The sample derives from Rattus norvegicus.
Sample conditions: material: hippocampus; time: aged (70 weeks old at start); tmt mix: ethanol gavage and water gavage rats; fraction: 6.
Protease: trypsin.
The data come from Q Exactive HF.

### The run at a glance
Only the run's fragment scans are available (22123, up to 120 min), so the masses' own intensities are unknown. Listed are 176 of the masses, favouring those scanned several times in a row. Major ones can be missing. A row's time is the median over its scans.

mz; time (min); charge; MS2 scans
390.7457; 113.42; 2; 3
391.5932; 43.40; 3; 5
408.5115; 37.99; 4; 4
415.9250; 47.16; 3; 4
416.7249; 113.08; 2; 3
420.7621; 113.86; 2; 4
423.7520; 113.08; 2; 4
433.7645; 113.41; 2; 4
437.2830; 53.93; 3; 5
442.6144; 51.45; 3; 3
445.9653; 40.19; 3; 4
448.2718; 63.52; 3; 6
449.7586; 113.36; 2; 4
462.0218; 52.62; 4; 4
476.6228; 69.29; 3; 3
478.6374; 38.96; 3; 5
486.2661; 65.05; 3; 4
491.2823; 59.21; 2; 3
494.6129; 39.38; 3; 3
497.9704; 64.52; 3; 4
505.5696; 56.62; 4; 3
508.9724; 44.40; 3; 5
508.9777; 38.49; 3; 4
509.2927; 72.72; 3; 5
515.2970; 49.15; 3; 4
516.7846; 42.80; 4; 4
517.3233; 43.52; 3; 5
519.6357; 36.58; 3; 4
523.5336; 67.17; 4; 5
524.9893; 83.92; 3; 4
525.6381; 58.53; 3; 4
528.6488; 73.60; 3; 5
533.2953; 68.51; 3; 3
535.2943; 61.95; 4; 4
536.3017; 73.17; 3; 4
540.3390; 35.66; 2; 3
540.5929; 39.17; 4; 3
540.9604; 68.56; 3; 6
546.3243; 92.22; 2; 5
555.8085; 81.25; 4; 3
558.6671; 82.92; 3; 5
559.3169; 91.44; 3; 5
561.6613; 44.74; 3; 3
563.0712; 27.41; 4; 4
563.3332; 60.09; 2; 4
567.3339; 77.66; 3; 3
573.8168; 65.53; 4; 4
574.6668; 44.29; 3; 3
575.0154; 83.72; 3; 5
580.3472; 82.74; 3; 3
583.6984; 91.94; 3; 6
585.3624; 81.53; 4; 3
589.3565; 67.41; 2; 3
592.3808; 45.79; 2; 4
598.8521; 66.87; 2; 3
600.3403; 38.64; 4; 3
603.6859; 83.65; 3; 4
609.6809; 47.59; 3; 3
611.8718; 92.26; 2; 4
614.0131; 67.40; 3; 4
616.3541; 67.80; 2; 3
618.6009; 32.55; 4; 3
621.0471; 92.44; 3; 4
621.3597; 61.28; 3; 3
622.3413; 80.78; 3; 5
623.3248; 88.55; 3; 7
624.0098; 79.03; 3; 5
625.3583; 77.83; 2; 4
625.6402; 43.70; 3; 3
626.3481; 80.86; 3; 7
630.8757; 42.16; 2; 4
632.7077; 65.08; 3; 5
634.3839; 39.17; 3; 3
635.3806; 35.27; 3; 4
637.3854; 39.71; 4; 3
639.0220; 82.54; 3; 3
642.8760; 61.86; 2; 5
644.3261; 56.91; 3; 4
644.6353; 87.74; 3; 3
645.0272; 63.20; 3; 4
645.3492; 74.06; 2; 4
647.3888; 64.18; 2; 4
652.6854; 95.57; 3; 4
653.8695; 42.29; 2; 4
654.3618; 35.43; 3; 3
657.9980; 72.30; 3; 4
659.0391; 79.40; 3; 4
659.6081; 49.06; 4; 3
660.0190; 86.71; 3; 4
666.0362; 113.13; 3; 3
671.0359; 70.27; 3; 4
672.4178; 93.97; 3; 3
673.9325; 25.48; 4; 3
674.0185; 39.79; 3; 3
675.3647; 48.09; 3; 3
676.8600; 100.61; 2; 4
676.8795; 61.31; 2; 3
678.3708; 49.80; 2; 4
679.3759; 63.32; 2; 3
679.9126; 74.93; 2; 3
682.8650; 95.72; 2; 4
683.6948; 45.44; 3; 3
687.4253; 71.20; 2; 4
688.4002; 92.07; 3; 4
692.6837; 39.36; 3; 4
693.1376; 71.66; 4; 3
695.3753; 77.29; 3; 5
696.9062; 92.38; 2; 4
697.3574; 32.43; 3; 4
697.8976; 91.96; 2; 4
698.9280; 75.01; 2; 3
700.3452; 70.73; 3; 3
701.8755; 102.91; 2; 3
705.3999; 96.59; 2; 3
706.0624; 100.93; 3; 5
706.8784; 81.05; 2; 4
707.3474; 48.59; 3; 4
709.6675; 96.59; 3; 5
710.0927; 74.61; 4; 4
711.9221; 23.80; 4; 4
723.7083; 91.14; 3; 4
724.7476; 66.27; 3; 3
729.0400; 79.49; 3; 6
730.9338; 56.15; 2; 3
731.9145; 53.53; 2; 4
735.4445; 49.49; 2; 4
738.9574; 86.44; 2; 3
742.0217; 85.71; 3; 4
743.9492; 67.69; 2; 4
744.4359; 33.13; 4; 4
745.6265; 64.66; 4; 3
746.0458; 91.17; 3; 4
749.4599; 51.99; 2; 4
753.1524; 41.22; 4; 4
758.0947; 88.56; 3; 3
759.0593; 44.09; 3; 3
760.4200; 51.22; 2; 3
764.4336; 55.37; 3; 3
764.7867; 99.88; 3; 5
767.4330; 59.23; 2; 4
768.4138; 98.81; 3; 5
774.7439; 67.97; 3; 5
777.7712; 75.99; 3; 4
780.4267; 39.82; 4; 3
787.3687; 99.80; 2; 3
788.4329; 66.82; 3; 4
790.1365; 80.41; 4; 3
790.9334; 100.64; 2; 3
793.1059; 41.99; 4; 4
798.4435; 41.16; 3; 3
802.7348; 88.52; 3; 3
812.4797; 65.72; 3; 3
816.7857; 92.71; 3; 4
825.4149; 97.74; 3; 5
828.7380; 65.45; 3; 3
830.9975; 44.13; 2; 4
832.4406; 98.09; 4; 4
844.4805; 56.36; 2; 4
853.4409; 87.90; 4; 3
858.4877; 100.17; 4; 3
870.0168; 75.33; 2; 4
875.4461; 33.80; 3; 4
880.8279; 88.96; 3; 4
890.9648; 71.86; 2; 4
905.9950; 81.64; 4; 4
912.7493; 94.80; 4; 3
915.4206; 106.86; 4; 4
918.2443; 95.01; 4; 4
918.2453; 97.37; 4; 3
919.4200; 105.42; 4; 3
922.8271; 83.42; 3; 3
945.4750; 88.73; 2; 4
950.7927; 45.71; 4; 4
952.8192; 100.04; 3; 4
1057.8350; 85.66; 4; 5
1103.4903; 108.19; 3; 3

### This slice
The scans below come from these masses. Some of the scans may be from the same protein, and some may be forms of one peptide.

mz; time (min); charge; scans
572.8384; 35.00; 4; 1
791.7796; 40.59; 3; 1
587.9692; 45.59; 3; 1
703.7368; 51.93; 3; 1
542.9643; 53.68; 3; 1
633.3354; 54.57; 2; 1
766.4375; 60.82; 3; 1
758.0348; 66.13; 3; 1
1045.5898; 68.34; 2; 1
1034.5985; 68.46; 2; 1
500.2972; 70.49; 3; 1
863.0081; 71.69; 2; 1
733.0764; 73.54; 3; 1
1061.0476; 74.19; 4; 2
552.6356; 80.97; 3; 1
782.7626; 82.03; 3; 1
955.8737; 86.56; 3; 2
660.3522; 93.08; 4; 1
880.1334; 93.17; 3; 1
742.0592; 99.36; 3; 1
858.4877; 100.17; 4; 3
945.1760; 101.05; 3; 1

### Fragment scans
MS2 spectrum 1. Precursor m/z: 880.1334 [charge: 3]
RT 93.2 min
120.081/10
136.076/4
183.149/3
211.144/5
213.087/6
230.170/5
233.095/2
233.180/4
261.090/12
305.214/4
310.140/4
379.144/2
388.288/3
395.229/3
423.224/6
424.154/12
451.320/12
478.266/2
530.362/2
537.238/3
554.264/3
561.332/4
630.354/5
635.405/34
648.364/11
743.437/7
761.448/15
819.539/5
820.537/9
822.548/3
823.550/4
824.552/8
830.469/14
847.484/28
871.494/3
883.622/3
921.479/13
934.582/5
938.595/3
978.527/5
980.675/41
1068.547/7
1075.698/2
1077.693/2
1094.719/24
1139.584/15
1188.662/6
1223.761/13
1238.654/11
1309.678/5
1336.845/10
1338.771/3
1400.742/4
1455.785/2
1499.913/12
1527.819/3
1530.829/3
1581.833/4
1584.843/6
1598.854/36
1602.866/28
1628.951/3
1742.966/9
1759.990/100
Matches:
#1 [TMTpro]-ANASIC[Carbamidomethyl]FAVPDPLMPDPSK[TMTpro] | firm, 99%
Identified fragments:
| m/z | ion |
|---|---|
| 120.081 | immonium F |
| 305.214 | tag ion |
| 310.140 | PDP internal |
| 379.144 | C[Carbamidomethyl]FA internal |
| 423.224 | PDPL internal |
| 451.320 | y(1) |
| 554.264 | PDPLM internal |
| 561.332 | b(3) |
| 630.354 | b(4)-18 |
| 635.405 | y(3) |
| 648.364 | b(4) |
| 743.437 | b(5)-18 |
| 761.448 | b(5) |
| 847.484 | y(5) |
| 921.479 | b(6) |
| 978.527 | y(6) |
| 1068.547 | b(7) |
| 1139.584 | b(8) |
| 1188.662 | y(8) |
| 1238.654 | b(9) |
| 1400.742 | y(10) |

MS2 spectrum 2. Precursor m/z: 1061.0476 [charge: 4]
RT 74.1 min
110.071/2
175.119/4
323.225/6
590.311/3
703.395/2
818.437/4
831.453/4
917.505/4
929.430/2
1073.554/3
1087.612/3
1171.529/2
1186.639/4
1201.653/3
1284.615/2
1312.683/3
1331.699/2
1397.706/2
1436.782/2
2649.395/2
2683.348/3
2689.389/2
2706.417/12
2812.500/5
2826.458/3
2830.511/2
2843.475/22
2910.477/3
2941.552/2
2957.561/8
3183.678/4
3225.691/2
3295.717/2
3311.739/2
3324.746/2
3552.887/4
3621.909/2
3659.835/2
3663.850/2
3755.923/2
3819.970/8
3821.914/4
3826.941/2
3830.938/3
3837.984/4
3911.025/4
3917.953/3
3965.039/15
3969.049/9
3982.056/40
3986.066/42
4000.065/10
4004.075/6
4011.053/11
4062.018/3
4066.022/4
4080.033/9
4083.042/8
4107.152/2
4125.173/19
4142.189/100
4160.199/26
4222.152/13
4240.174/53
Matches: not identified

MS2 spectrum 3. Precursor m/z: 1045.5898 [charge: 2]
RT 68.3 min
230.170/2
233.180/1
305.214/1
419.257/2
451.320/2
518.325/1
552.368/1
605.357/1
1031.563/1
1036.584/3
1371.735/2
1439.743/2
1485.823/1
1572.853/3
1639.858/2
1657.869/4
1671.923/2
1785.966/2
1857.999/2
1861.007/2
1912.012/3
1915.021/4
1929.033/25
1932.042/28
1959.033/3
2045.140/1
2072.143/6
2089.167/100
Matches:
#1 [TMTpro]-NVSLNNLSAAEVTK[TMTpro] plus a sodium ion in place of a proton (+21.982 Da), site not determined | tentative, 40%
#2 another sequence or form | tentative, 60%
Identified fragments:
| m/z | ion |
|---|---|
| 305.214 | tag ion |
| 419.257 | b(1) |
| 451.320 | y(1) |
| 518.325 | b(2) |
| 552.368 | y(2) |
| 605.357 | b(3) |
| 1031.563 | y(7) |
| 1036.584 | parent-18(2+) |
| 1439.743 | b(11) |
| 1485.823 | y(11) |
| 1572.853 | y(12) |
| 1639.858 | b(13) |
| 1671.923 | y(13) |

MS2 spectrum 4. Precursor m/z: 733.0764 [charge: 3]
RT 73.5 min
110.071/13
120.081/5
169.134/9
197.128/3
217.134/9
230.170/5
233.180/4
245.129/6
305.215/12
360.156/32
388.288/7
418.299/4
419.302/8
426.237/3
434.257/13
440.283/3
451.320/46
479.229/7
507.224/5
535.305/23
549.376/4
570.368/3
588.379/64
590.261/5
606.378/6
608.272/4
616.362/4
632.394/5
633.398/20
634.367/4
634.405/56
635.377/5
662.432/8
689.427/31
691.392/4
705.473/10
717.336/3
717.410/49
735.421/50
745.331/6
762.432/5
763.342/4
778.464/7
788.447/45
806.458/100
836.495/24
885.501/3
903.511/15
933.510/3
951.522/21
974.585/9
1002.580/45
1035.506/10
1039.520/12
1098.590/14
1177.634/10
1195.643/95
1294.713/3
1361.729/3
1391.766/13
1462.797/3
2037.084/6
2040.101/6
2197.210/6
Matches:
#1 [TMTpro]-ETVTAPVPFDFTHK[TMTpro] | firm, 99%
Identified fragments:
| m/z | ion |
|---|---|
| 110.071 | immonium H |
| 120.081 | immonium F |
| 169.134 | PV-28 internal |
| 197.128 | PV internal |
| 217.134 | PF-28 internal |
| 245.129 | PF internal |
| 305.215 | tag ion |
| 360.156 | PFD internal |
| 434.257 | b(1) |
| 451.320 | y(1) |
| 507.224 | PFDF internal |
| 535.305 | b(2) |
| 570.368 | y(2)-18 |
| 588.379 | y(2) |
| 606.378 | a(3) |
| 608.272 | PFDFT internal |
| 616.362 | b(3)-18 |
| 634.367 | b(3) |
| 689.427 | y(3) |
| 717.410 | b(4)-18 |
| 735.421 | b(4) |
| 745.331 | PFDFTH internal |
| 778.464 | a(5) |
| 788.447 | b(5)-18 |
| 806.458 | b(5) |
| 836.495 | y(4) |
| 885.501 | b(6)-18 |
| 903.511 | b(6) |
| 933.510 | y(5)-18 |
| 951.522 | y(5) |
| 974.585 | a(7) |
| 1002.580 | b(7) |
| 1098.590 | y(6) |
| 1177.634 | y(7)-18 |
| 1195.643 | y(7) |
| 1294.713 | y(8) |
| 1361.729 | b(10) |
| 1391.766 | y(9) |
| 1462.797 | y(10) |
| 2197.210 | parent |

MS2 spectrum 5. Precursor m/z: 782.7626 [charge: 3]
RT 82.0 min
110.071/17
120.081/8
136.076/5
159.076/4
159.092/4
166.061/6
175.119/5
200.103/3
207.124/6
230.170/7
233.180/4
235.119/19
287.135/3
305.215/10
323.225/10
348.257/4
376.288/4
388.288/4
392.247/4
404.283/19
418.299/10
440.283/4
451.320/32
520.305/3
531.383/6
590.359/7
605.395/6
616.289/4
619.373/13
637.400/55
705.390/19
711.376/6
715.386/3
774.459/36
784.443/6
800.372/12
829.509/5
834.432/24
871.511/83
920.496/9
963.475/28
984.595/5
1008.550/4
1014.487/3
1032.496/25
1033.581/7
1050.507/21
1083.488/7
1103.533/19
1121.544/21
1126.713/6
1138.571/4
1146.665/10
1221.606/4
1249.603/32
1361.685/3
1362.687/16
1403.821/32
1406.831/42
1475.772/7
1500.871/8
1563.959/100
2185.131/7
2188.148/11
Matches:
#1 [TMTpro]-VWDEESAQLLPHWK[TMTpro] | firm, 99%
Identified fragments:
| m/z | ion |
|---|---|
| 110.071 | immonium H |
| 159.076 | SA internal |
| 159.092 | immonium W |
| 200.103 | AQ internal |
| 207.124 | PH-28 internal |
| 235.119 | PH internal |
| 287.135 | SAQ internal |
| 305.215 | tag ion |
| 376.288 | a(1) |
| 404.283 | b(1) |
| 451.320 | y(1) |
| 590.359 | b(2) |
| 637.400 | y(2) |
| 705.390 | b(3) |
| 774.459 | y(3) |
| 834.432 | b(4) |
| 871.511 | y(4) |
| 963.475 | b(5) |
| 984.595 | y(5) |
| 1032.496 | b(6)-18 |
| 1050.507 | b(6) |
| 1103.533 | b(7)-18 |
| 1121.544 | b(7) |
| 1221.606 | a(8) |
| 1249.603 | b(8) |
| 1362.687 | b(9) |
| 1475.772 | b(10) |

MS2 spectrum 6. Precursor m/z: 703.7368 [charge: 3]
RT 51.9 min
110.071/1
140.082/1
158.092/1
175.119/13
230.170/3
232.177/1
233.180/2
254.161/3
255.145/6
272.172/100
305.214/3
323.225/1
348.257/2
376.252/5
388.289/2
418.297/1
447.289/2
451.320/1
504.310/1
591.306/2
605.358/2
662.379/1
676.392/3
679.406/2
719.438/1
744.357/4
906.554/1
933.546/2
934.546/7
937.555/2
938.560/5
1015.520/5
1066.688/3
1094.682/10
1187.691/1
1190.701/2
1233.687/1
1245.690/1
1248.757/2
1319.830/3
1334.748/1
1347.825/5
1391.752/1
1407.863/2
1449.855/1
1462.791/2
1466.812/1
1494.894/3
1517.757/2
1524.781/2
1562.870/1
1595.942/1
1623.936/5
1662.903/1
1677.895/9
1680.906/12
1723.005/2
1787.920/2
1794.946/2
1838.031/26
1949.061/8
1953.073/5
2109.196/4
Matches:
#1 [TMTpro]-AAGTGK[TMTpro]PGVFEVDPR | firm, 99%
Identified fragments:
| m/z | ion |
|---|---|
| 158.092 | y(1)-17 |
| 175.119 | y(1) |
| 254.161 | y(2)-18 |
| 255.145 | y(2)-17 |
| 272.172 | y(2) |
| 305.214 | tag ion |
| 348.257 | a(1) |
| 376.252 | b(1) |
| 447.289 | b(2) |
| 504.310 | b(3) |
| 605.358 | b(4) |
| 662.379 | b(5) |
| 1015.520 | y(9) |
| 1066.688 | a(6) |
| 1094.682 | b(6) |
| 1248.757 | b(8) |
| 1319.830 | a(9) |
| 1347.825 | b(9) |
| 1494.894 | b(10) |
| 1595.942 | a(11) |
| 1623.936 | b(11) |
| 1662.903 | y(13) |
| 1723.005 | b(12) |
| 1838.031 | b(13) |
| 2109.196 | parent |

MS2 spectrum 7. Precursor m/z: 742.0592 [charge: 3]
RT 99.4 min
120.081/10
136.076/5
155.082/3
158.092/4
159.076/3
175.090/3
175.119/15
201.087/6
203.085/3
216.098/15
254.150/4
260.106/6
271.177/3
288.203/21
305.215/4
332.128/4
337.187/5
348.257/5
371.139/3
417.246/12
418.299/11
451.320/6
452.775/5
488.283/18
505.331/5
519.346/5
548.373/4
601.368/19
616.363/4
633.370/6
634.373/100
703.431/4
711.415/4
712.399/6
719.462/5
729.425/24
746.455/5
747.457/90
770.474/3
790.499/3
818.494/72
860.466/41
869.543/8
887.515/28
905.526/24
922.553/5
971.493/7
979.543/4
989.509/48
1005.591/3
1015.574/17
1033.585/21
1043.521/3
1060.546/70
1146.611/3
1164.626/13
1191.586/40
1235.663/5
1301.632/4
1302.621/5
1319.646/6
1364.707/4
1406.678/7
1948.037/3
Matches:
#1 [TMTpro]-LTDLASQMAEMQLAELR | firm, 99%
Identified fragments:
| m/z | ion |
|---|---|
| 158.092 | y(1)-17 |
| 159.076 | AS internal |
| 175.090 | MA-28 internal |
| 175.119 | y(1) |
| 201.087 | AE internal |
| 203.085 | MA internal |
| 216.098 | SQ internal |
| 260.106 | QM internal |
| 271.177 | y(2)-17 |
| 288.203 | y(2) |
| 305.215 | tag ion |
| 332.128 | MAE internal |
| 417.246 | y(3) |
| 418.299 | b(1) |
| 488.283 | y(4) |
| 519.346 | b(2) |
| 601.368 | y(5) |
| 616.363 | b(3)-18 |
| 634.373 | b(3) |
| 711.415 | y(6)-18 |
| 712.399 | y(6)-17 |
| 719.462 | a(4) |
| 729.425 | y(6) |
| 747.457 | b(4) |
| 790.499 | a(5) |
| 818.494 | b(5) |
| 860.466 | y(7) |
| 887.515 | b(6)-18 |
| 905.526 | b(6) |
| 971.493 | y(8)-18 |
| 989.509 | y(8) |
| 1005.591 | a(7) |
| 1015.574 | b(7)-18 |
| 1033.585 | b(7) |
| 1043.521 | y(9)-17 |
| 1060.546 | y(9) |
| 1146.611 | b(8)-18 |
| 1164.626 | b(8) |
| 1191.586 | y(10) |
| 1235.663 | b(9) |
| 1301.632 | y(11)-18 |
| 1302.621 | y(11)-17 |
| 1319.646 | y(11) |
| 1364.707 | b(10) |
| 1406.678 | y(12) |

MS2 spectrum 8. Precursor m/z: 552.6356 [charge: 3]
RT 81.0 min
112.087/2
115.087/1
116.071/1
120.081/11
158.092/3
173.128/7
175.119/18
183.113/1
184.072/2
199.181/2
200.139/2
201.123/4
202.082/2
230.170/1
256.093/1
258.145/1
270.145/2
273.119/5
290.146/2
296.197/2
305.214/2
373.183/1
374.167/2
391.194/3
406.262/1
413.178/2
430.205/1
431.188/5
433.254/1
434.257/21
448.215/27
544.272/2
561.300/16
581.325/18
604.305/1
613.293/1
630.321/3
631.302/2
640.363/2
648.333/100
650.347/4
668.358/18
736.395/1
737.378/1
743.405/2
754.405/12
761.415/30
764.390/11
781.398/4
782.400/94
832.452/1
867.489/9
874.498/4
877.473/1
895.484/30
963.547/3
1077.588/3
Matches:
#1 [TMTpro]-EFSNLISLGTDR | firm, 99%
Identified fragments:
| m/z | ion |
|---|---|
| 112.087 | immonium R-17 |
| 120.081 | immonium F |
| 158.092 | y(1)-17 |
| 173.128 | IS-28 internal |
| 175.119 | y(1) |
| 183.113 | IS-18 internal |
| 184.072 | SN-18 internal |
| 201.123 | IS internal |
| 202.082 | SN internal |
| 258.145 | SLG internal |
| 273.119 | y(2)-17 |
| 290.146 | y(2) |
| 305.214 | tag ion |
| 373.183 | y(3)-18 |
| 374.167 | y(3)-17 |
| 391.194 | y(3) |
| 406.262 | a(1) |
| 430.205 | y(4)-18 |
| 431.188 | y(4)-17 |
| 434.257 | b(1) |
| 448.215 | y(4) |
| 544.272 | y(5)-17 |
| 561.300 | y(5) |
| 581.325 | b(2) |
| 630.321 | y(6)-18 |
| 631.302 | y(6)-17 |
| 640.363 | a(3) |
| 648.333 | y(6) |
| 650.347 | b(3)-18 |
| 668.358 | b(3) |
| 743.405 | y(7)-18 |
| 754.405 | a(4) |
| 761.415 | y(7) |
| 764.390 | b(4)-18 |
| 782.400 | b(4) |
| 867.489 | a(5) |
| 874.498 | y(8) |
| 877.473 | b(5)-18 |
| 895.484 | b(5) |
| 1077.588 | b(7)-18 |

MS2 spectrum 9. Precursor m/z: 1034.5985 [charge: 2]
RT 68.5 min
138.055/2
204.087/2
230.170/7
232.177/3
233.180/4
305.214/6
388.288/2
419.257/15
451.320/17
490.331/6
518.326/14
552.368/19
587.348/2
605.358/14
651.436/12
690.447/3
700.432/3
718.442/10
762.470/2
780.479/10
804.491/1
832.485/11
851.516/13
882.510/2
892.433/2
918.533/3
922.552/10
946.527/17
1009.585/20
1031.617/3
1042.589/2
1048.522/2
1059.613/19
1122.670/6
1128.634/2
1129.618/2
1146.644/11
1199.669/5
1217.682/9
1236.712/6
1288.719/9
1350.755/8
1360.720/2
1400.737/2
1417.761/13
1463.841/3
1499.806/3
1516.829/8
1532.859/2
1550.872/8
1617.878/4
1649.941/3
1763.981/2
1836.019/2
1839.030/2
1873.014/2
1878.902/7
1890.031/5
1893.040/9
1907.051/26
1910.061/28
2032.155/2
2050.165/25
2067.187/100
Matches:
#1 [TMTpro]-NVSLNNLSAAEVTK[TMTpro] | firm, 99%
Identified fragments:
| m/z | ion |
|---|---|
| 305.214 | tag ion |
| 419.257 | b(1) |
| 451.320 | y(1) |
| 490.331 | a(2) |
| 518.326 | b(2) |
| 552.368 | y(2) |
| 587.348 | b(3)-18 |
| 605.358 | b(3) |
| 651.436 | y(3) |
| 690.447 | a(4) |
| 700.432 | b(4)-18 |
| 718.442 | b(4) |
| 762.470 | y(4)-18 |
| 780.479 | y(4) |
| 804.491 | a(5) |
| 832.485 | b(5) |
| 851.516 | y(5) |
| 918.533 | a(6) |
| 922.552 | y(6) |
| 946.527 | b(6) |
| 1009.585 | y(7) |
| 1031.617 | a(7) |
| 1042.589 | b(7)-17 |
| 1059.613 | b(7) |
| 1122.670 | y(8) |
| 1128.634 | b(8)-18 |
| 1129.618 | b(8)-17 |
| 1146.644 | b(8) |
| 1199.669 | b(9)-18 |
| 1217.682 | b(9) |
| 1236.712 | y(9) |
| 1288.719 | b(10) |
| 1350.755 | y(10) |
| 1400.737 | b(11)-17 |
| 1417.761 | b(11) |
| 1463.841 | y(11) |
| 1499.806 | b(12)-17 |
| 1516.829 | b(12) |
| 1532.859 | y(12)-18 |
| 1550.872 | y(12) |
| 1617.878 | b(13) |
| 1649.941 | y(13) |

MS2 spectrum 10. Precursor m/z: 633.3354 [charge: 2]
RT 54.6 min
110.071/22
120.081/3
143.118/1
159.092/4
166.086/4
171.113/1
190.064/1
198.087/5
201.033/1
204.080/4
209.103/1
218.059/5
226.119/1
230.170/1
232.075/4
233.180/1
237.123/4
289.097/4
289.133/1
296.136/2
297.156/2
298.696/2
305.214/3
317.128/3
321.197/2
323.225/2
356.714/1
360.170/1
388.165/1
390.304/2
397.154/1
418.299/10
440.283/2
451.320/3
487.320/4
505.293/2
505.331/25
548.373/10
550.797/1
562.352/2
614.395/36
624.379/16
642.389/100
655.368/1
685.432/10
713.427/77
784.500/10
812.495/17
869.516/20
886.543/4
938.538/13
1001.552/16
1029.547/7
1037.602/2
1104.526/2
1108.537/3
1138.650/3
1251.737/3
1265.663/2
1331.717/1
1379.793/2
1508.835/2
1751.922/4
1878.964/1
Matches:
#1 [TMTpro]-LSHAVGC[Carbamidomethyl]AF | firm, 99%
Identified fragments:
| m/z | ion |
|---|---|
| 110.071 | immonium H |
| 120.081 | immonium F |
| 143.118 | AV-28 internal |
| 166.086 | y(1) |
| 171.113 | AV internal |
| 190.064 | GC[Carbamidomethyl]-28 internal |
| 204.080 | C[Carbamidomethyl]A-28 internal |
| 209.103 | HA internal |
| 218.059 | GC[Carbamidomethyl] internal |
| 232.075 | C[Carbamidomethyl]A internal |
| 237.123 | y(2) |
| 289.097 | GC[Carbamidomethyl]A internal |
| 296.136 | SHA internal |
| 305.214 | tag ion |
| 317.128 | VGC[Carbamidomethyl] internal |
| 388.165 | AVGC[Carbamidomethyl] internal |
| 390.304 | a(1) |
| 397.154 | y(3) |
| 418.299 | b(1) |
| 487.320 | b(2)-18 |
| 505.331 | b(2) |
| 550.797 | b(8)(2+) |
| 614.395 | a(3) |
| 624.379 | b(3)-18 |
| 642.389 | b(3) |
| 685.432 | a(4) |
| 713.427 | b(4) |
| 784.500 | a(5) |
| 812.495 | b(5) |
| 869.516 | b(6) |
| 1001.552 | a(7) |
| 1029.547 | b(7) |
| 1265.663 | parent |

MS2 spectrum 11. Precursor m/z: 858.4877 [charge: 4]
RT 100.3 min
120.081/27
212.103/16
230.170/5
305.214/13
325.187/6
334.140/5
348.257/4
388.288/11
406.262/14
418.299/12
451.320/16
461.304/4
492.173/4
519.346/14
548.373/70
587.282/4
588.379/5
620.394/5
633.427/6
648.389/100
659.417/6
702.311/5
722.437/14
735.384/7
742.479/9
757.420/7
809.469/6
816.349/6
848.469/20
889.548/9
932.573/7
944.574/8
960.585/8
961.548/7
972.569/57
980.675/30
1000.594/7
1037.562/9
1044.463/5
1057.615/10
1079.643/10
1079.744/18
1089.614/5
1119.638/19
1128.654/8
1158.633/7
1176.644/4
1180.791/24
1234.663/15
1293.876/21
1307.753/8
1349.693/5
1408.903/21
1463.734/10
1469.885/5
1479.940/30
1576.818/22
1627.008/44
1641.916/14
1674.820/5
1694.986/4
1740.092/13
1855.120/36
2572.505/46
Matches:
#1 [TMTpro]-TLEPNLFDDNIDIFADLTVK[TMTpro]PK[TMTpro] | firm, 99%
Identified fragments:
| m/z | ion |
|---|---|
| 120.081 | immonium F |
| 212.103 | PN internal |
| 305.214 | tag ion |
| 325.187 | PNL internal |
| 334.140 | FAD internal |
| 406.262 | b(1) |
| 451.320 | y(1) |
| 492.173 | FDDN internal |
| 519.346 | b(2) |
| 548.373 | y(2) |
| 587.282 | PNLFD internal |
| 620.394 | a(3) |
| 633.427 | TVK[TMTpro] internal |
| 648.389 | b(3) |
| 702.311 | PNLFDD internal |
| 944.574 | a(6) |
| 972.569 | b(6) |
| 980.675 | y(3) |
| 1079.744 | y(4) |
| 1119.638 | b(7) |
| 1180.791 | y(5) |
| 1234.663 | b(8) |
| 1293.876 | y(6) |
| 1349.693 | b(9) |
| 1408.903 | y(7) |
| 1463.734 | b(10) |
| 1479.940 | y(8) |
| 1576.818 | b(11) |
| 1627.008 | y(9) |
| 1674.820 | b(12)-17 |
| 1740.092 | y(10) |
| 1855.120 | y(11) |

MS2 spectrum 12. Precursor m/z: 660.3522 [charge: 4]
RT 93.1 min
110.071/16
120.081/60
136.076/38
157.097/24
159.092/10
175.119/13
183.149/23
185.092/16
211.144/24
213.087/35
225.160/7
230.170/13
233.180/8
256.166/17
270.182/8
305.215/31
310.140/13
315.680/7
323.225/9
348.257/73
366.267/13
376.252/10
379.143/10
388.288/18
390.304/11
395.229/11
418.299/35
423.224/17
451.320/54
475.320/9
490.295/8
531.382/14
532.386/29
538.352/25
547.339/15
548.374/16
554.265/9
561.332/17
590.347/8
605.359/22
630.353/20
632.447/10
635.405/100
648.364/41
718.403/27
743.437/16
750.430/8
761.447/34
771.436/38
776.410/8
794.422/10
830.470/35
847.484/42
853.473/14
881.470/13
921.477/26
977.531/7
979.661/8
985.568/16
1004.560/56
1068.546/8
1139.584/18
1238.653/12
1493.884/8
Same neutral mass as scan 1, at another charge and at about the same time. Shared peaks include that scan's b(5), b(6), b(7), b(8), b(9), y(1), y(3) and y(5).
Matches:
#1 [TMTpro]-ANASIC[Carbamidomethyl]FAVPDPLMPDPSK[TMTpro] | firm, 99%
Identified fragments:
| m/z | ion |
|---|---|
| 120.081 | immonium F |
| 157.097 | PS-28 internal |
| 183.149 | PL-28 internal |
| 185.092 | PS internal |
| 211.144 | PL internal |
| 213.087 | PD internal |
| 305.215 | tag ion |
| 310.140 | PDP internal |
| 348.257 | a(1) |
| 376.252 | b(1) |
| 379.143 | C[Carbamidomethyl]FA internal |
| 423.224 | PDPL internal |
| 451.320 | y(1) |
| 490.295 | b(2) |
| 538.352 | y(2) |
| 554.265 | PDPLM internal |
| 561.332 | b(3) |
| 630.353 | b(4)-18 |
| 635.405 | y(3) |
| 648.364 | b(4) |
| 743.437 | b(5)-18 |
| 750.430 | y(4) |
| 761.447 | b(5) |
| 847.484 | y(5) |
| 921.477 | b(6) |
| 1068.546 | b(7) |
| 1139.584 | b(8) |
| 1238.653 | b(9) |

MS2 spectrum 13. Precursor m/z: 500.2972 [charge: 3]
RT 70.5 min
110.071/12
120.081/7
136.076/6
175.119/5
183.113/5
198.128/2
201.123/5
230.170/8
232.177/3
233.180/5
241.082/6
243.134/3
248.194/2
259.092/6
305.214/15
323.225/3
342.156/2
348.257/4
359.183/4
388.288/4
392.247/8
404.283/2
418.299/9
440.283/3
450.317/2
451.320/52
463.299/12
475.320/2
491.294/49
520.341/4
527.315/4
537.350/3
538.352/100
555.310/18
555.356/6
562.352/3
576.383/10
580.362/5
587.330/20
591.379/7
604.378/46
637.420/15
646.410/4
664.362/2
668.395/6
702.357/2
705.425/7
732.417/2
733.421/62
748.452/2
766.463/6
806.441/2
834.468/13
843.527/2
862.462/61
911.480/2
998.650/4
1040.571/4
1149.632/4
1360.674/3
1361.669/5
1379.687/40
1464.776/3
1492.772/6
Matches:
#1 [TMTpro]-WLEEVSK[TMTpro] | firm, 99%
Identified fragments:
| m/z | ion |
|---|---|
| 241.082 | EE-18 internal |
| 243.134 | LE internal |
| 259.092 | EE internal |
| 305.214 | tag ion |
| 451.320 | y(1) |
| 463.299 | a(1) |
| 491.294 | b(1) |
| 520.341 | y(2)-18 |
| 538.352 | y(2) |
| 576.383 | a(2) |
| 604.378 | b(2) |
| 637.420 | y(3) |
| 705.425 | a(3) |
| 733.421 | b(3) |
| 748.452 | y(4)-18 |
| 766.463 | y(4) |
| 834.468 | a(4) |
| 862.462 | b(4) |

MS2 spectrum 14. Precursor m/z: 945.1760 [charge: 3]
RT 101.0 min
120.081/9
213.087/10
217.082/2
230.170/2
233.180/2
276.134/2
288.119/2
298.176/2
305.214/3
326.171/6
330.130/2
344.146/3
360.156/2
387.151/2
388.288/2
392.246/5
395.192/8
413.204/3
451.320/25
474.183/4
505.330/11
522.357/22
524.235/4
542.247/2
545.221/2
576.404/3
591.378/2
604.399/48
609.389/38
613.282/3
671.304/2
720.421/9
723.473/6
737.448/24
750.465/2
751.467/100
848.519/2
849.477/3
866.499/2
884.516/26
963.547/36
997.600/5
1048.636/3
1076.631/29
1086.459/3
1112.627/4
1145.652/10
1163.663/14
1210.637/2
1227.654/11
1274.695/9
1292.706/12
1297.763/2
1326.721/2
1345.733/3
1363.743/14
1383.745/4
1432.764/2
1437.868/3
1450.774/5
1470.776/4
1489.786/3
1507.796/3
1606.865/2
Matches:
#1 [TMTpro]-SLVFPDLSEASGVDDLFQSAK[TMTpro] | firm, 99%
Identified fragments:
| m/z | ion |
|---|---|
| 120.081 | immonium F |
| 213.087 | PD internal |
| 217.082 | SE internal |
| 276.134 | FQ internal |
| 288.119 | SEA internal |
| 305.214 | tag ion |
| 326.171 | PDL internal |
| 330.130 | VDD internal |
| 344.146 | DDL internal |
| 360.156 | FPD internal |
| 387.151 | GVDD internal |
| 392.246 | b(1) |
| 413.204 | PDLS internal |
| 451.320 | y(1) |
| 505.330 | b(2) |
| 522.357 | y(2) |
| 542.247 | PDLSE internal |
| 576.404 | a(3) |
| 591.378 | y(3)-18 |
| 604.399 | b(3) |
| 609.389 | y(3) |
| 613.282 | PDLSEA internal |
| 720.421 | y(4)-17 |
| 723.473 | a(4) |
| 737.448 | y(4) |
| 751.467 | b(4) |
| 848.519 | b(5) |
| 866.499 | y(5)-18 |
| 884.516 | y(5) |
| 963.547 | b(6) |
| 997.600 | y(6) |
| 1048.636 | a(7) |
| 1076.631 | b(7) |
| 1112.627 | y(7) |
| 1145.652 | b(8)-18 |
| 1163.663 | b(8) |
| 1210.637 | y(8)-17 |
| 1227.654 | y(8) |
| 1274.695 | b(9)-18 |
| 1292.706 | b(9) |
| 1326.721 | y(9) |
| 1345.733 | b(10)-18 |
| 1363.743 | b(10) |
| 1383.745 | y(10) |
| 1432.764 | b(11)-18 |
| 1450.774 | b(11) |
| 1470.776 | y(11) |
| 1489.786 | b(12)-18 |
| 1507.796 | b(12) |
| 1606.865 | b(13) |

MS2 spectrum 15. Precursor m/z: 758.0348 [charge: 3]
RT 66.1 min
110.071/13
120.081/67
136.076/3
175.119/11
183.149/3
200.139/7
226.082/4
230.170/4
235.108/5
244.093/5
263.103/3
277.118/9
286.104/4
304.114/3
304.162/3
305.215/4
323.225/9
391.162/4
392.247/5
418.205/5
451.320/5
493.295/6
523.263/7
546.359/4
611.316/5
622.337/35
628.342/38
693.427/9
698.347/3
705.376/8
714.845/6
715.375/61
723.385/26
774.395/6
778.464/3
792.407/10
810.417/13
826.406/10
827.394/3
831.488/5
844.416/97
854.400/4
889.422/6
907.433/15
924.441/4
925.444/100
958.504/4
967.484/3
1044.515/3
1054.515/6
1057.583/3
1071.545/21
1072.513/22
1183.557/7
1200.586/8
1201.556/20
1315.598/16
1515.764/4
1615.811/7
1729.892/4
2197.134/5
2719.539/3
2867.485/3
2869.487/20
Matches:
#1 [TMTpro]-STETSDFENIESPLNER | firm, 99%
Identified fragments:
| m/z | ion |
|---|---|
| 120.081 | immonium F |
| 175.119 | y(1) |
| 226.082 | EN-18 internal |
| 235.108 | DF-28 internal |
| 244.093 | EN internal |
| 263.103 | DF internal |
| 277.118 | FE internal |
| 286.104 | TSD-18 internal |
| 304.114 | TSD internal |
| 304.162 | y(2) |
| 305.215 | tag ion |
| 391.162 | FEN internal |
| 392.247 | b(1) |
| 418.205 | y(3) |
| 493.295 | b(2) |
| 611.316 | y(5)-17 |
| 622.337 | b(3) |
| 628.342 | y(5) |
| 698.347 | y(6)-17 |
| 705.376 | b(4)-18 |
| 715.375 | y(6) |
| 723.385 | b(4) |
| 792.407 | b(5)-18 |
| 810.417 | b(5) |
| 826.406 | y(7)-18 |
| 827.394 | y(7)-17 |
| 844.416 | y(7) |
| 907.433 | b(6)-18 |
| 925.444 | b(6) |
| 1044.515 | a(7) |
| 1071.545 | y(9) |
| 1072.513 | b(7) |
| 1200.586 | y(10) |
| 1201.556 | b(8) |
| 1315.598 | b(9) |

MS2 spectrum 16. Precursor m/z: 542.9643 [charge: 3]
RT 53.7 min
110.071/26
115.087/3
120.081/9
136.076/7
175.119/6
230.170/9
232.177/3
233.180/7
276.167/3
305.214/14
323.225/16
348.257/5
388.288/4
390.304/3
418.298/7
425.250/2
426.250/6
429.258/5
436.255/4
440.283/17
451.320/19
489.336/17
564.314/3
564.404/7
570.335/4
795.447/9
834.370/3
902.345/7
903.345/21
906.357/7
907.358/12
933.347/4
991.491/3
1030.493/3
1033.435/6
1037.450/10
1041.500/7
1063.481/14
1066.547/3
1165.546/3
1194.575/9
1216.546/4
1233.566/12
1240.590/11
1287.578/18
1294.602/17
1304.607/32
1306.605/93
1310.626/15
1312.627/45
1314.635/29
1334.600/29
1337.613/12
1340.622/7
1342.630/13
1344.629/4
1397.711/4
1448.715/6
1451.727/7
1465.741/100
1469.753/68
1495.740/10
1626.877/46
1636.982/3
Matches:
#1 [TMTpro]-MQAYQDIK[TMTpro] + a sodium ion in place of a proton (+21.982 Da) (site open) | tentative, 40%
#2 another sequence or form | tentative, 60%
Identified fragments:
| m/z | ion |
|---|---|
| 136.076 | immonium Y |
| 305.214 | tag ion |
| 436.255 | b(1) |
| 451.320 | y(1) |
| 564.314 | b(2) |
| 564.404 | y(2) |
| 1063.481 | b(6) |
| 1626.877 | parent |

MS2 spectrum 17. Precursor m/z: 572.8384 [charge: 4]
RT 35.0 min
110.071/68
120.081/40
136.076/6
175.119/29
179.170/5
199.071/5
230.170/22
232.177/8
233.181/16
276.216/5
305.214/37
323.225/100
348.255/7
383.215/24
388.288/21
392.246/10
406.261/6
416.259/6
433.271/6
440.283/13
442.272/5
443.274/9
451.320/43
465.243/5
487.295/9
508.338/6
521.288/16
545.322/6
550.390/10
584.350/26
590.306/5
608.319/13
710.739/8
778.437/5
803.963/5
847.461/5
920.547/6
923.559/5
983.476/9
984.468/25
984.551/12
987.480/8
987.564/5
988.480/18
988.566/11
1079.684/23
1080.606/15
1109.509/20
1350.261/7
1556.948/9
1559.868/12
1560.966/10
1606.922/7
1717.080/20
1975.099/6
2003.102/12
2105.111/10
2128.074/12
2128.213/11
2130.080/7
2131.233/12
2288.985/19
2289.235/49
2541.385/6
Matches: unassigned

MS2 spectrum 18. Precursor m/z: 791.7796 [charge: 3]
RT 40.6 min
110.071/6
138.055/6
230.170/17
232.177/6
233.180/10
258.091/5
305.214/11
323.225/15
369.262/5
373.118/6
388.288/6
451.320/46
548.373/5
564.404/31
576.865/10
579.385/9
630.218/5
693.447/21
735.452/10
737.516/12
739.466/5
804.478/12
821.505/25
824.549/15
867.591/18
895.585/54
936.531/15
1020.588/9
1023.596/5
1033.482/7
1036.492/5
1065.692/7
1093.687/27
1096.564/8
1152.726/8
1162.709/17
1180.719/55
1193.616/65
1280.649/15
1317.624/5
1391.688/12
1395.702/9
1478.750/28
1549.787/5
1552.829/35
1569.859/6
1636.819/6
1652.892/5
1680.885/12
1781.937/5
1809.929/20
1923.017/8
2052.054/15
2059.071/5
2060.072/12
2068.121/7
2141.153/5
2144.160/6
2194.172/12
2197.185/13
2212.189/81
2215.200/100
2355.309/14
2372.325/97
Matches:
#1 [TMTpro]-K[TMTpro]SAPTSPC[Carbamidomethyl]DQELK[TMTpro] | firm, 99%
Identified fragments:
| m/z | ion |
|---|---|
| 258.091 | PC[Carbamidomethyl] internal |
| 305.214 | tag ion |
| 369.262 | b(1)(2+) |
| 373.118 | PC[Carbamidomethyl]D internal |
| 451.320 | y(1) |
| 564.404 | y(2) |
| 630.218 | PC[Carbamidomethyl]DQE internal |
| 693.447 | y(3) |
| 737.516 | b(1) |
| 804.478 | y(4)-17 |
| 821.505 | y(4) |
| 824.549 | b(2) |
| 867.591 | a(3) |
| 895.585 | b(3) |
| 936.531 | y(5) |
| 1065.692 | a(5) |
| 1093.687 | b(5) |
| 1096.564 | y(6) |
| 1152.726 | a(6) |
| 1162.709 | b(6)-18 |
| 1180.719 | b(6) |
| 1193.616 | y(7) |
| 1280.649 | y(8) |
| 1478.750 | y(10) |
| 1549.787 | y(11) |
| 1552.829 | b(9) |
| 1636.819 | y(12) |
| 1652.892 | a(10) |
| 1680.885 | b(10) |
| 1781.937 | a(11) |
| 1809.929 | b(11) |
| 1923.017 | b(12) |

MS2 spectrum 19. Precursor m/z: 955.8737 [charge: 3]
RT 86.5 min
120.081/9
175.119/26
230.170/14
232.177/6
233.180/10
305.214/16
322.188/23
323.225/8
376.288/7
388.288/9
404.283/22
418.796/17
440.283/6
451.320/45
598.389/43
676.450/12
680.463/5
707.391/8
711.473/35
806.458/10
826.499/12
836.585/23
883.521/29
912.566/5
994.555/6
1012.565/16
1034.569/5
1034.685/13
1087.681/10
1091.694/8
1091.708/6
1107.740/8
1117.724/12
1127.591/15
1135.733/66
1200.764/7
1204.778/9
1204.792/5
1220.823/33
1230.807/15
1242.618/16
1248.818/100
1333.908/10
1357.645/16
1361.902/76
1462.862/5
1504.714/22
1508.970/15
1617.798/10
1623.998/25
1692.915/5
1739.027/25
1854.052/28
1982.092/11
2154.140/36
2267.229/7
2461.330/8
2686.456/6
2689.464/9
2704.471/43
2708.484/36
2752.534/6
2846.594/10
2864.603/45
Matches:
#1 [TMTpro]-VK[TMTpro]PTTIIFDDDEGDLFK[TMTpro] | firm, 99%
Identified fragments:
| m/z | ion |
|---|---|
| 120.081 | immonium F |
| 305.214 | tag ion |
| 376.288 | a(1) |
| 404.283 | b(1) |
| 418.796 | b(2)(2+) |
| 451.320 | y(1) |
| 598.389 | y(2) |
| 711.473 | y(3) |
| 826.499 | y(4) |
| 836.585 | b(2) |
| 883.521 | y(5) |
| 994.555 | y(6)-18 |
| 1012.565 | y(6) |
| 1034.685 | b(4) |
| 1107.740 | a(5) |
| 1117.724 | b(5)-18 |
| 1127.591 | y(7) |
| 1135.733 | b(5) |
| 1220.823 | a(6) |
| 1230.807 | b(6)-18 |
| 1242.618 | y(8) |
| 1248.818 | b(6) |
| 1333.908 | a(7) |
| 1357.645 | y(9) |
| 1361.902 | b(7) |
| 1504.714 | y(10) |
| 1508.970 | b(8) |
| 1617.798 | y(11) |
| 1623.998 | b(9) |
| 1739.027 | b(10) |
| 1854.052 | b(11) |

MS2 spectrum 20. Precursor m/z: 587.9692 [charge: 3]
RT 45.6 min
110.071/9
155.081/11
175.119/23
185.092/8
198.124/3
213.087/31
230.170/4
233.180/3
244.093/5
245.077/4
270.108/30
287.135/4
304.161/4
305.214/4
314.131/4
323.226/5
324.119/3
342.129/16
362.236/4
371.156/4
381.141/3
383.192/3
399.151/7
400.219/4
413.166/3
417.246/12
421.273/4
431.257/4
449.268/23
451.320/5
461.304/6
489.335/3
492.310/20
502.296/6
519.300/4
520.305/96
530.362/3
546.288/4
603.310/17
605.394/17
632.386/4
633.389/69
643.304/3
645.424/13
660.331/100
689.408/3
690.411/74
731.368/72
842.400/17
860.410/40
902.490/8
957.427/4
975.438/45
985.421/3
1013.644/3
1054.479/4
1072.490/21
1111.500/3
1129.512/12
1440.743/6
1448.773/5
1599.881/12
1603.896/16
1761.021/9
Matches:
#1 [TMTpro]-GSALGPDEAGGELER | firm, 99%
Identified fragments:
| m/z | ion |
|---|---|
| 155.081 | GP internal |
| 175.119 | y(1) |
| 185.092 | PD-28 internal |
| 213.087 | PD internal |
| 244.093 | GGE internal |
| 245.077 | DE internal |
| 270.108 | GPD internal |
| 287.135 | y(2)-17 |
| 304.161 | y(2) |
| 305.214 | tag ion |
| 324.119 | PDE-18 internal |
| 342.129 | PDE internal |
| 362.236 | b(1) |
| 383.192 | LGPD internal |
| 399.151 | GPDE internal |
| 400.219 | y(3)-17 |
| 413.166 | PDEA internal |
| 417.246 | y(3) |
| 421.273 | a(2) |
| 431.257 | b(2)-18 |
| 449.268 | b(2) |
| 492.310 | a(3) |
| 502.296 | b(3)-18 |
| 520.305 | b(3) |
| 546.288 | y(4) |
| 603.310 | y(5) |
| 605.394 | a(4) |
| 633.389 | b(4) |
| 643.304 | y(6)-17 |
| 660.331 | y(6) |
| 690.411 | b(5) |
| 731.368 | y(7) |
| 842.400 | y(8)-18 |
| 860.410 | y(8) |
| 902.490 | b(7) |
| 957.427 | y(9)-18 |
| 975.438 | y(9) |
| 1054.479 | y(10)-18 |
| 1072.490 | y(10) |
| 1111.500 | y(11)-18 |
| 1129.512 | y(11) |

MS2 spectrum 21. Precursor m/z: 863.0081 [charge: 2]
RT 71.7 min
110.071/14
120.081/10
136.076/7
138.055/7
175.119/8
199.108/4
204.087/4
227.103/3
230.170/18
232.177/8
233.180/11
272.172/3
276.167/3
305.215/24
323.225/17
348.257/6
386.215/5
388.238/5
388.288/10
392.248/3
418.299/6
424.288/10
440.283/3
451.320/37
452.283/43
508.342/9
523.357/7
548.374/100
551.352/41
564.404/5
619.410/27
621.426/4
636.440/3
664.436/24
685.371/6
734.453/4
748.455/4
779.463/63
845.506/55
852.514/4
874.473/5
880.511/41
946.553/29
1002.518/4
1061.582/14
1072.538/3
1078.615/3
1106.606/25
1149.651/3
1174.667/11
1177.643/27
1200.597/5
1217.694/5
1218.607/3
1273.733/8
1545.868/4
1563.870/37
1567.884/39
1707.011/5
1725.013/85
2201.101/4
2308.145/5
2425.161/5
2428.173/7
Matches:
#1 [TMTpro]-FVIDTPEAPK[TMTpro] | firm, 99%
Identified fragments:
| m/z | ion |
|---|---|
| 120.081 | immonium F |
| 199.108 | TP internal |
| 227.103 | PE internal |
| 305.215 | tag ion |
| 424.288 | a(1) |
| 451.320 | y(1) |
| 452.283 | b(1) |
| 523.357 | a(2) |
| 548.374 | y(2) |
| 551.352 | b(2) |
| 619.410 | y(3) |
| 636.440 | a(3) |
| 664.436 | b(3) |
| 748.455 | y(4) |
| 779.463 | b(4) |
| 845.506 | y(5) |
| 852.514 | a(5) |
| 880.511 | b(5) |
| 946.553 | y(6) |
| 1061.582 | y(7) |
| 1078.615 | a(7) |
| 1106.606 | b(7) |
| 1149.651 | a(8) |
| 1174.667 | y(8) |
| 1177.643 | b(8) |
| 1273.733 | y(9) |
| 1725.013 | parent |

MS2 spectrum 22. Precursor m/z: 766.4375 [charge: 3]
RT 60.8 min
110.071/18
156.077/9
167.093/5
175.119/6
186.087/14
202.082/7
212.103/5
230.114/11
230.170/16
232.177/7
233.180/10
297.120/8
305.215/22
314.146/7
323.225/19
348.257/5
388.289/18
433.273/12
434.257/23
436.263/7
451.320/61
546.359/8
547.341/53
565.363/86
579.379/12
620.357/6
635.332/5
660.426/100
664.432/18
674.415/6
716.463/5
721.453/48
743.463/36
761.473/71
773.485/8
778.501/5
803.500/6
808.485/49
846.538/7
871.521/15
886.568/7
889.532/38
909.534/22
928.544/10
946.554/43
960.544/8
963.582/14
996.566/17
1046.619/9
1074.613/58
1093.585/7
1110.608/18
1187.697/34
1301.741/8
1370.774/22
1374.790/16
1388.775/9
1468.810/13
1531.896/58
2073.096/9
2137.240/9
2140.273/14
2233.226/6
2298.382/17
Matches:
#1 [TMTpro]-EILTQGQLNSTSGVNK[TMTpro] | firm, 99%
Identified fragments:
| m/z | ion |
|---|---|
| 186.087 | QG internal |
| 202.082 | NS internal |
| 212.103 | TQ-18 internal |
| 230.114 | TQ internal |
| 305.215 | tag ion |
| 314.146 | QGQ internal |
| 434.257 | b(1) |
| 451.320 | y(1) |
| 547.341 | b(2) |
| 565.363 | y(2) |
| 660.426 | b(3) |
| 664.432 | y(3) |
| 721.453 | y(4) |
| 743.463 | b(4)-18 |
| 761.473 | b(4) |
| 808.485 | y(5) |
| 871.521 | b(5)-18 |
| 889.532 | b(5) |
| 909.534 | y(6) |
| 928.544 | b(6)-18 |
| 946.554 | b(6) |
| 996.566 | y(7) |
| 1046.619 | a(7) |
| 1074.613 | b(7) |
| 1093.585 | y(8)-17 |
| 1110.608 | y(8) |
| 1187.697 | b(8) |
| 1301.741 | b(9) |
| 1370.774 | b(10)-18 |
| 1388.775 | b(10) |

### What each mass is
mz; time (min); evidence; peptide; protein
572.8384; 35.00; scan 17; no label; -
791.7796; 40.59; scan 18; [TMTpro]-K[TMTpro]SAPTSPC[Carbamidomethyl]DQELK[TMTpro]; Prkce
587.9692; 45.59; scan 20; [TMTpro]-GSALGPDEAGGELER; a variant or close relative of Ppfia3
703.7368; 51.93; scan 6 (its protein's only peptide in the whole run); [TMTpro]-AAGTGK[TMTpro]PGVFEVDPR; Traf7 (rests on one peptide)
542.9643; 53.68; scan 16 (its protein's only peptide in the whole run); [TMTpro]-MQAYQDIK[TMTpro] and a sodium ion in place of a proton (+21.982 Da), position not fixed by the fragments (only a guess); Gpm6b, if the peptide is right (rests on one peptide)
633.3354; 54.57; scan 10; [TMTpro]-LSHAVGC[Carbamidomethyl]AF; Numb (or a close relative)
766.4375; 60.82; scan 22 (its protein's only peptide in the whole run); [TMTpro]-EILTQGQLNSTSGVNK[TMTpro]; Rsbn1 (rests on one peptide)
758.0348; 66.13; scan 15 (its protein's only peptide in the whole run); [TMTpro]-STETSDFENIESPLNER; Usp47 (rests on one peptide)
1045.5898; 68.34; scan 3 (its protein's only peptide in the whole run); [TMTpro]-NVSLNNLSAAEVTK[TMTpro], carrying a sodium ion in place of a proton (+21.982 Da) at an undetermined site (only a guess); Ndufa2, if the peptide is right (rests on one peptide)
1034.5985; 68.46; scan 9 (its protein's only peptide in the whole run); [TMTpro]-NVSLNNLSAAEVTK[TMTpro]; Ndufa2 (rests on one peptide)
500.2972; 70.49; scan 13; [TMTpro]-WLEEVSK[TMTpro]; Numb
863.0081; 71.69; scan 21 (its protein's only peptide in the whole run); [TMTpro]-FVIDTPEAPK[TMTpro]; Ltn1 (rests on one peptide)
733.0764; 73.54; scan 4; [TMTpro]-ETVTAPVPFDFTHK[TMTpro]; Gfm1
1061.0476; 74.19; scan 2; no label; -
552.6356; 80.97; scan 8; [TMTpro]-EFSNLISLGTDR; Ppfia3
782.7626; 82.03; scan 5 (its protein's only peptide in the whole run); [TMTpro]-VWDEESAQLLPHWK[TMTpro]; Ssh3 (rests on one peptide)
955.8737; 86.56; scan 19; [TMTpro]-VK[TMTpro]PTTIIFDDDEGDLFK[TMTpro]; Washc2
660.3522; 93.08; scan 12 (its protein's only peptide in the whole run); [TMTpro]-ANASIC[Carbamidomethyl]FAVPDPLMPDPSK[TMTpro]; Prkra (rests on one peptide)
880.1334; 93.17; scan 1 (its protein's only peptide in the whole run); [TMTpro]-ANASIC[Carbamidomethyl]FAVPDPLMPDPSK[TMTpro]; Prkra (rests on one peptide)
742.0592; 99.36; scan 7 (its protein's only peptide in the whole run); [TMTpro]-LTDLASQMAEMQLAELR; Spats2l (rests on one peptide)
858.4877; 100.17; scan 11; [TMTpro]-TLEPNLFDDNIDIFADLTVK[TMTpro]PK[TMTpro]; Washc2
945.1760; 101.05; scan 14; [TMTpro]-SLVFPDLSEASGVDDLFQSAK[TMTpro]; Washc2

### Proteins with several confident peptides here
- Scans 8 and 20: 2 peptides of Liprin-alpha-3 (Ppfia3, Q91Z79) or of its close relatives.
- Scans 10 and 13: 2 peptides of Protein numb homolog (Numb, Q2LC84). These scans cover residues 154-162 and 444-450 of its 652 residues. 1 of the peptides could also come from a close relative.
- Scans 11, 14 and 19: 3 peptides of WASH complex subunit 2 (Washc2, Q80X08). These scans cover residues 468-484, 1155-1175 and 1244-1265 of its 1328 residues.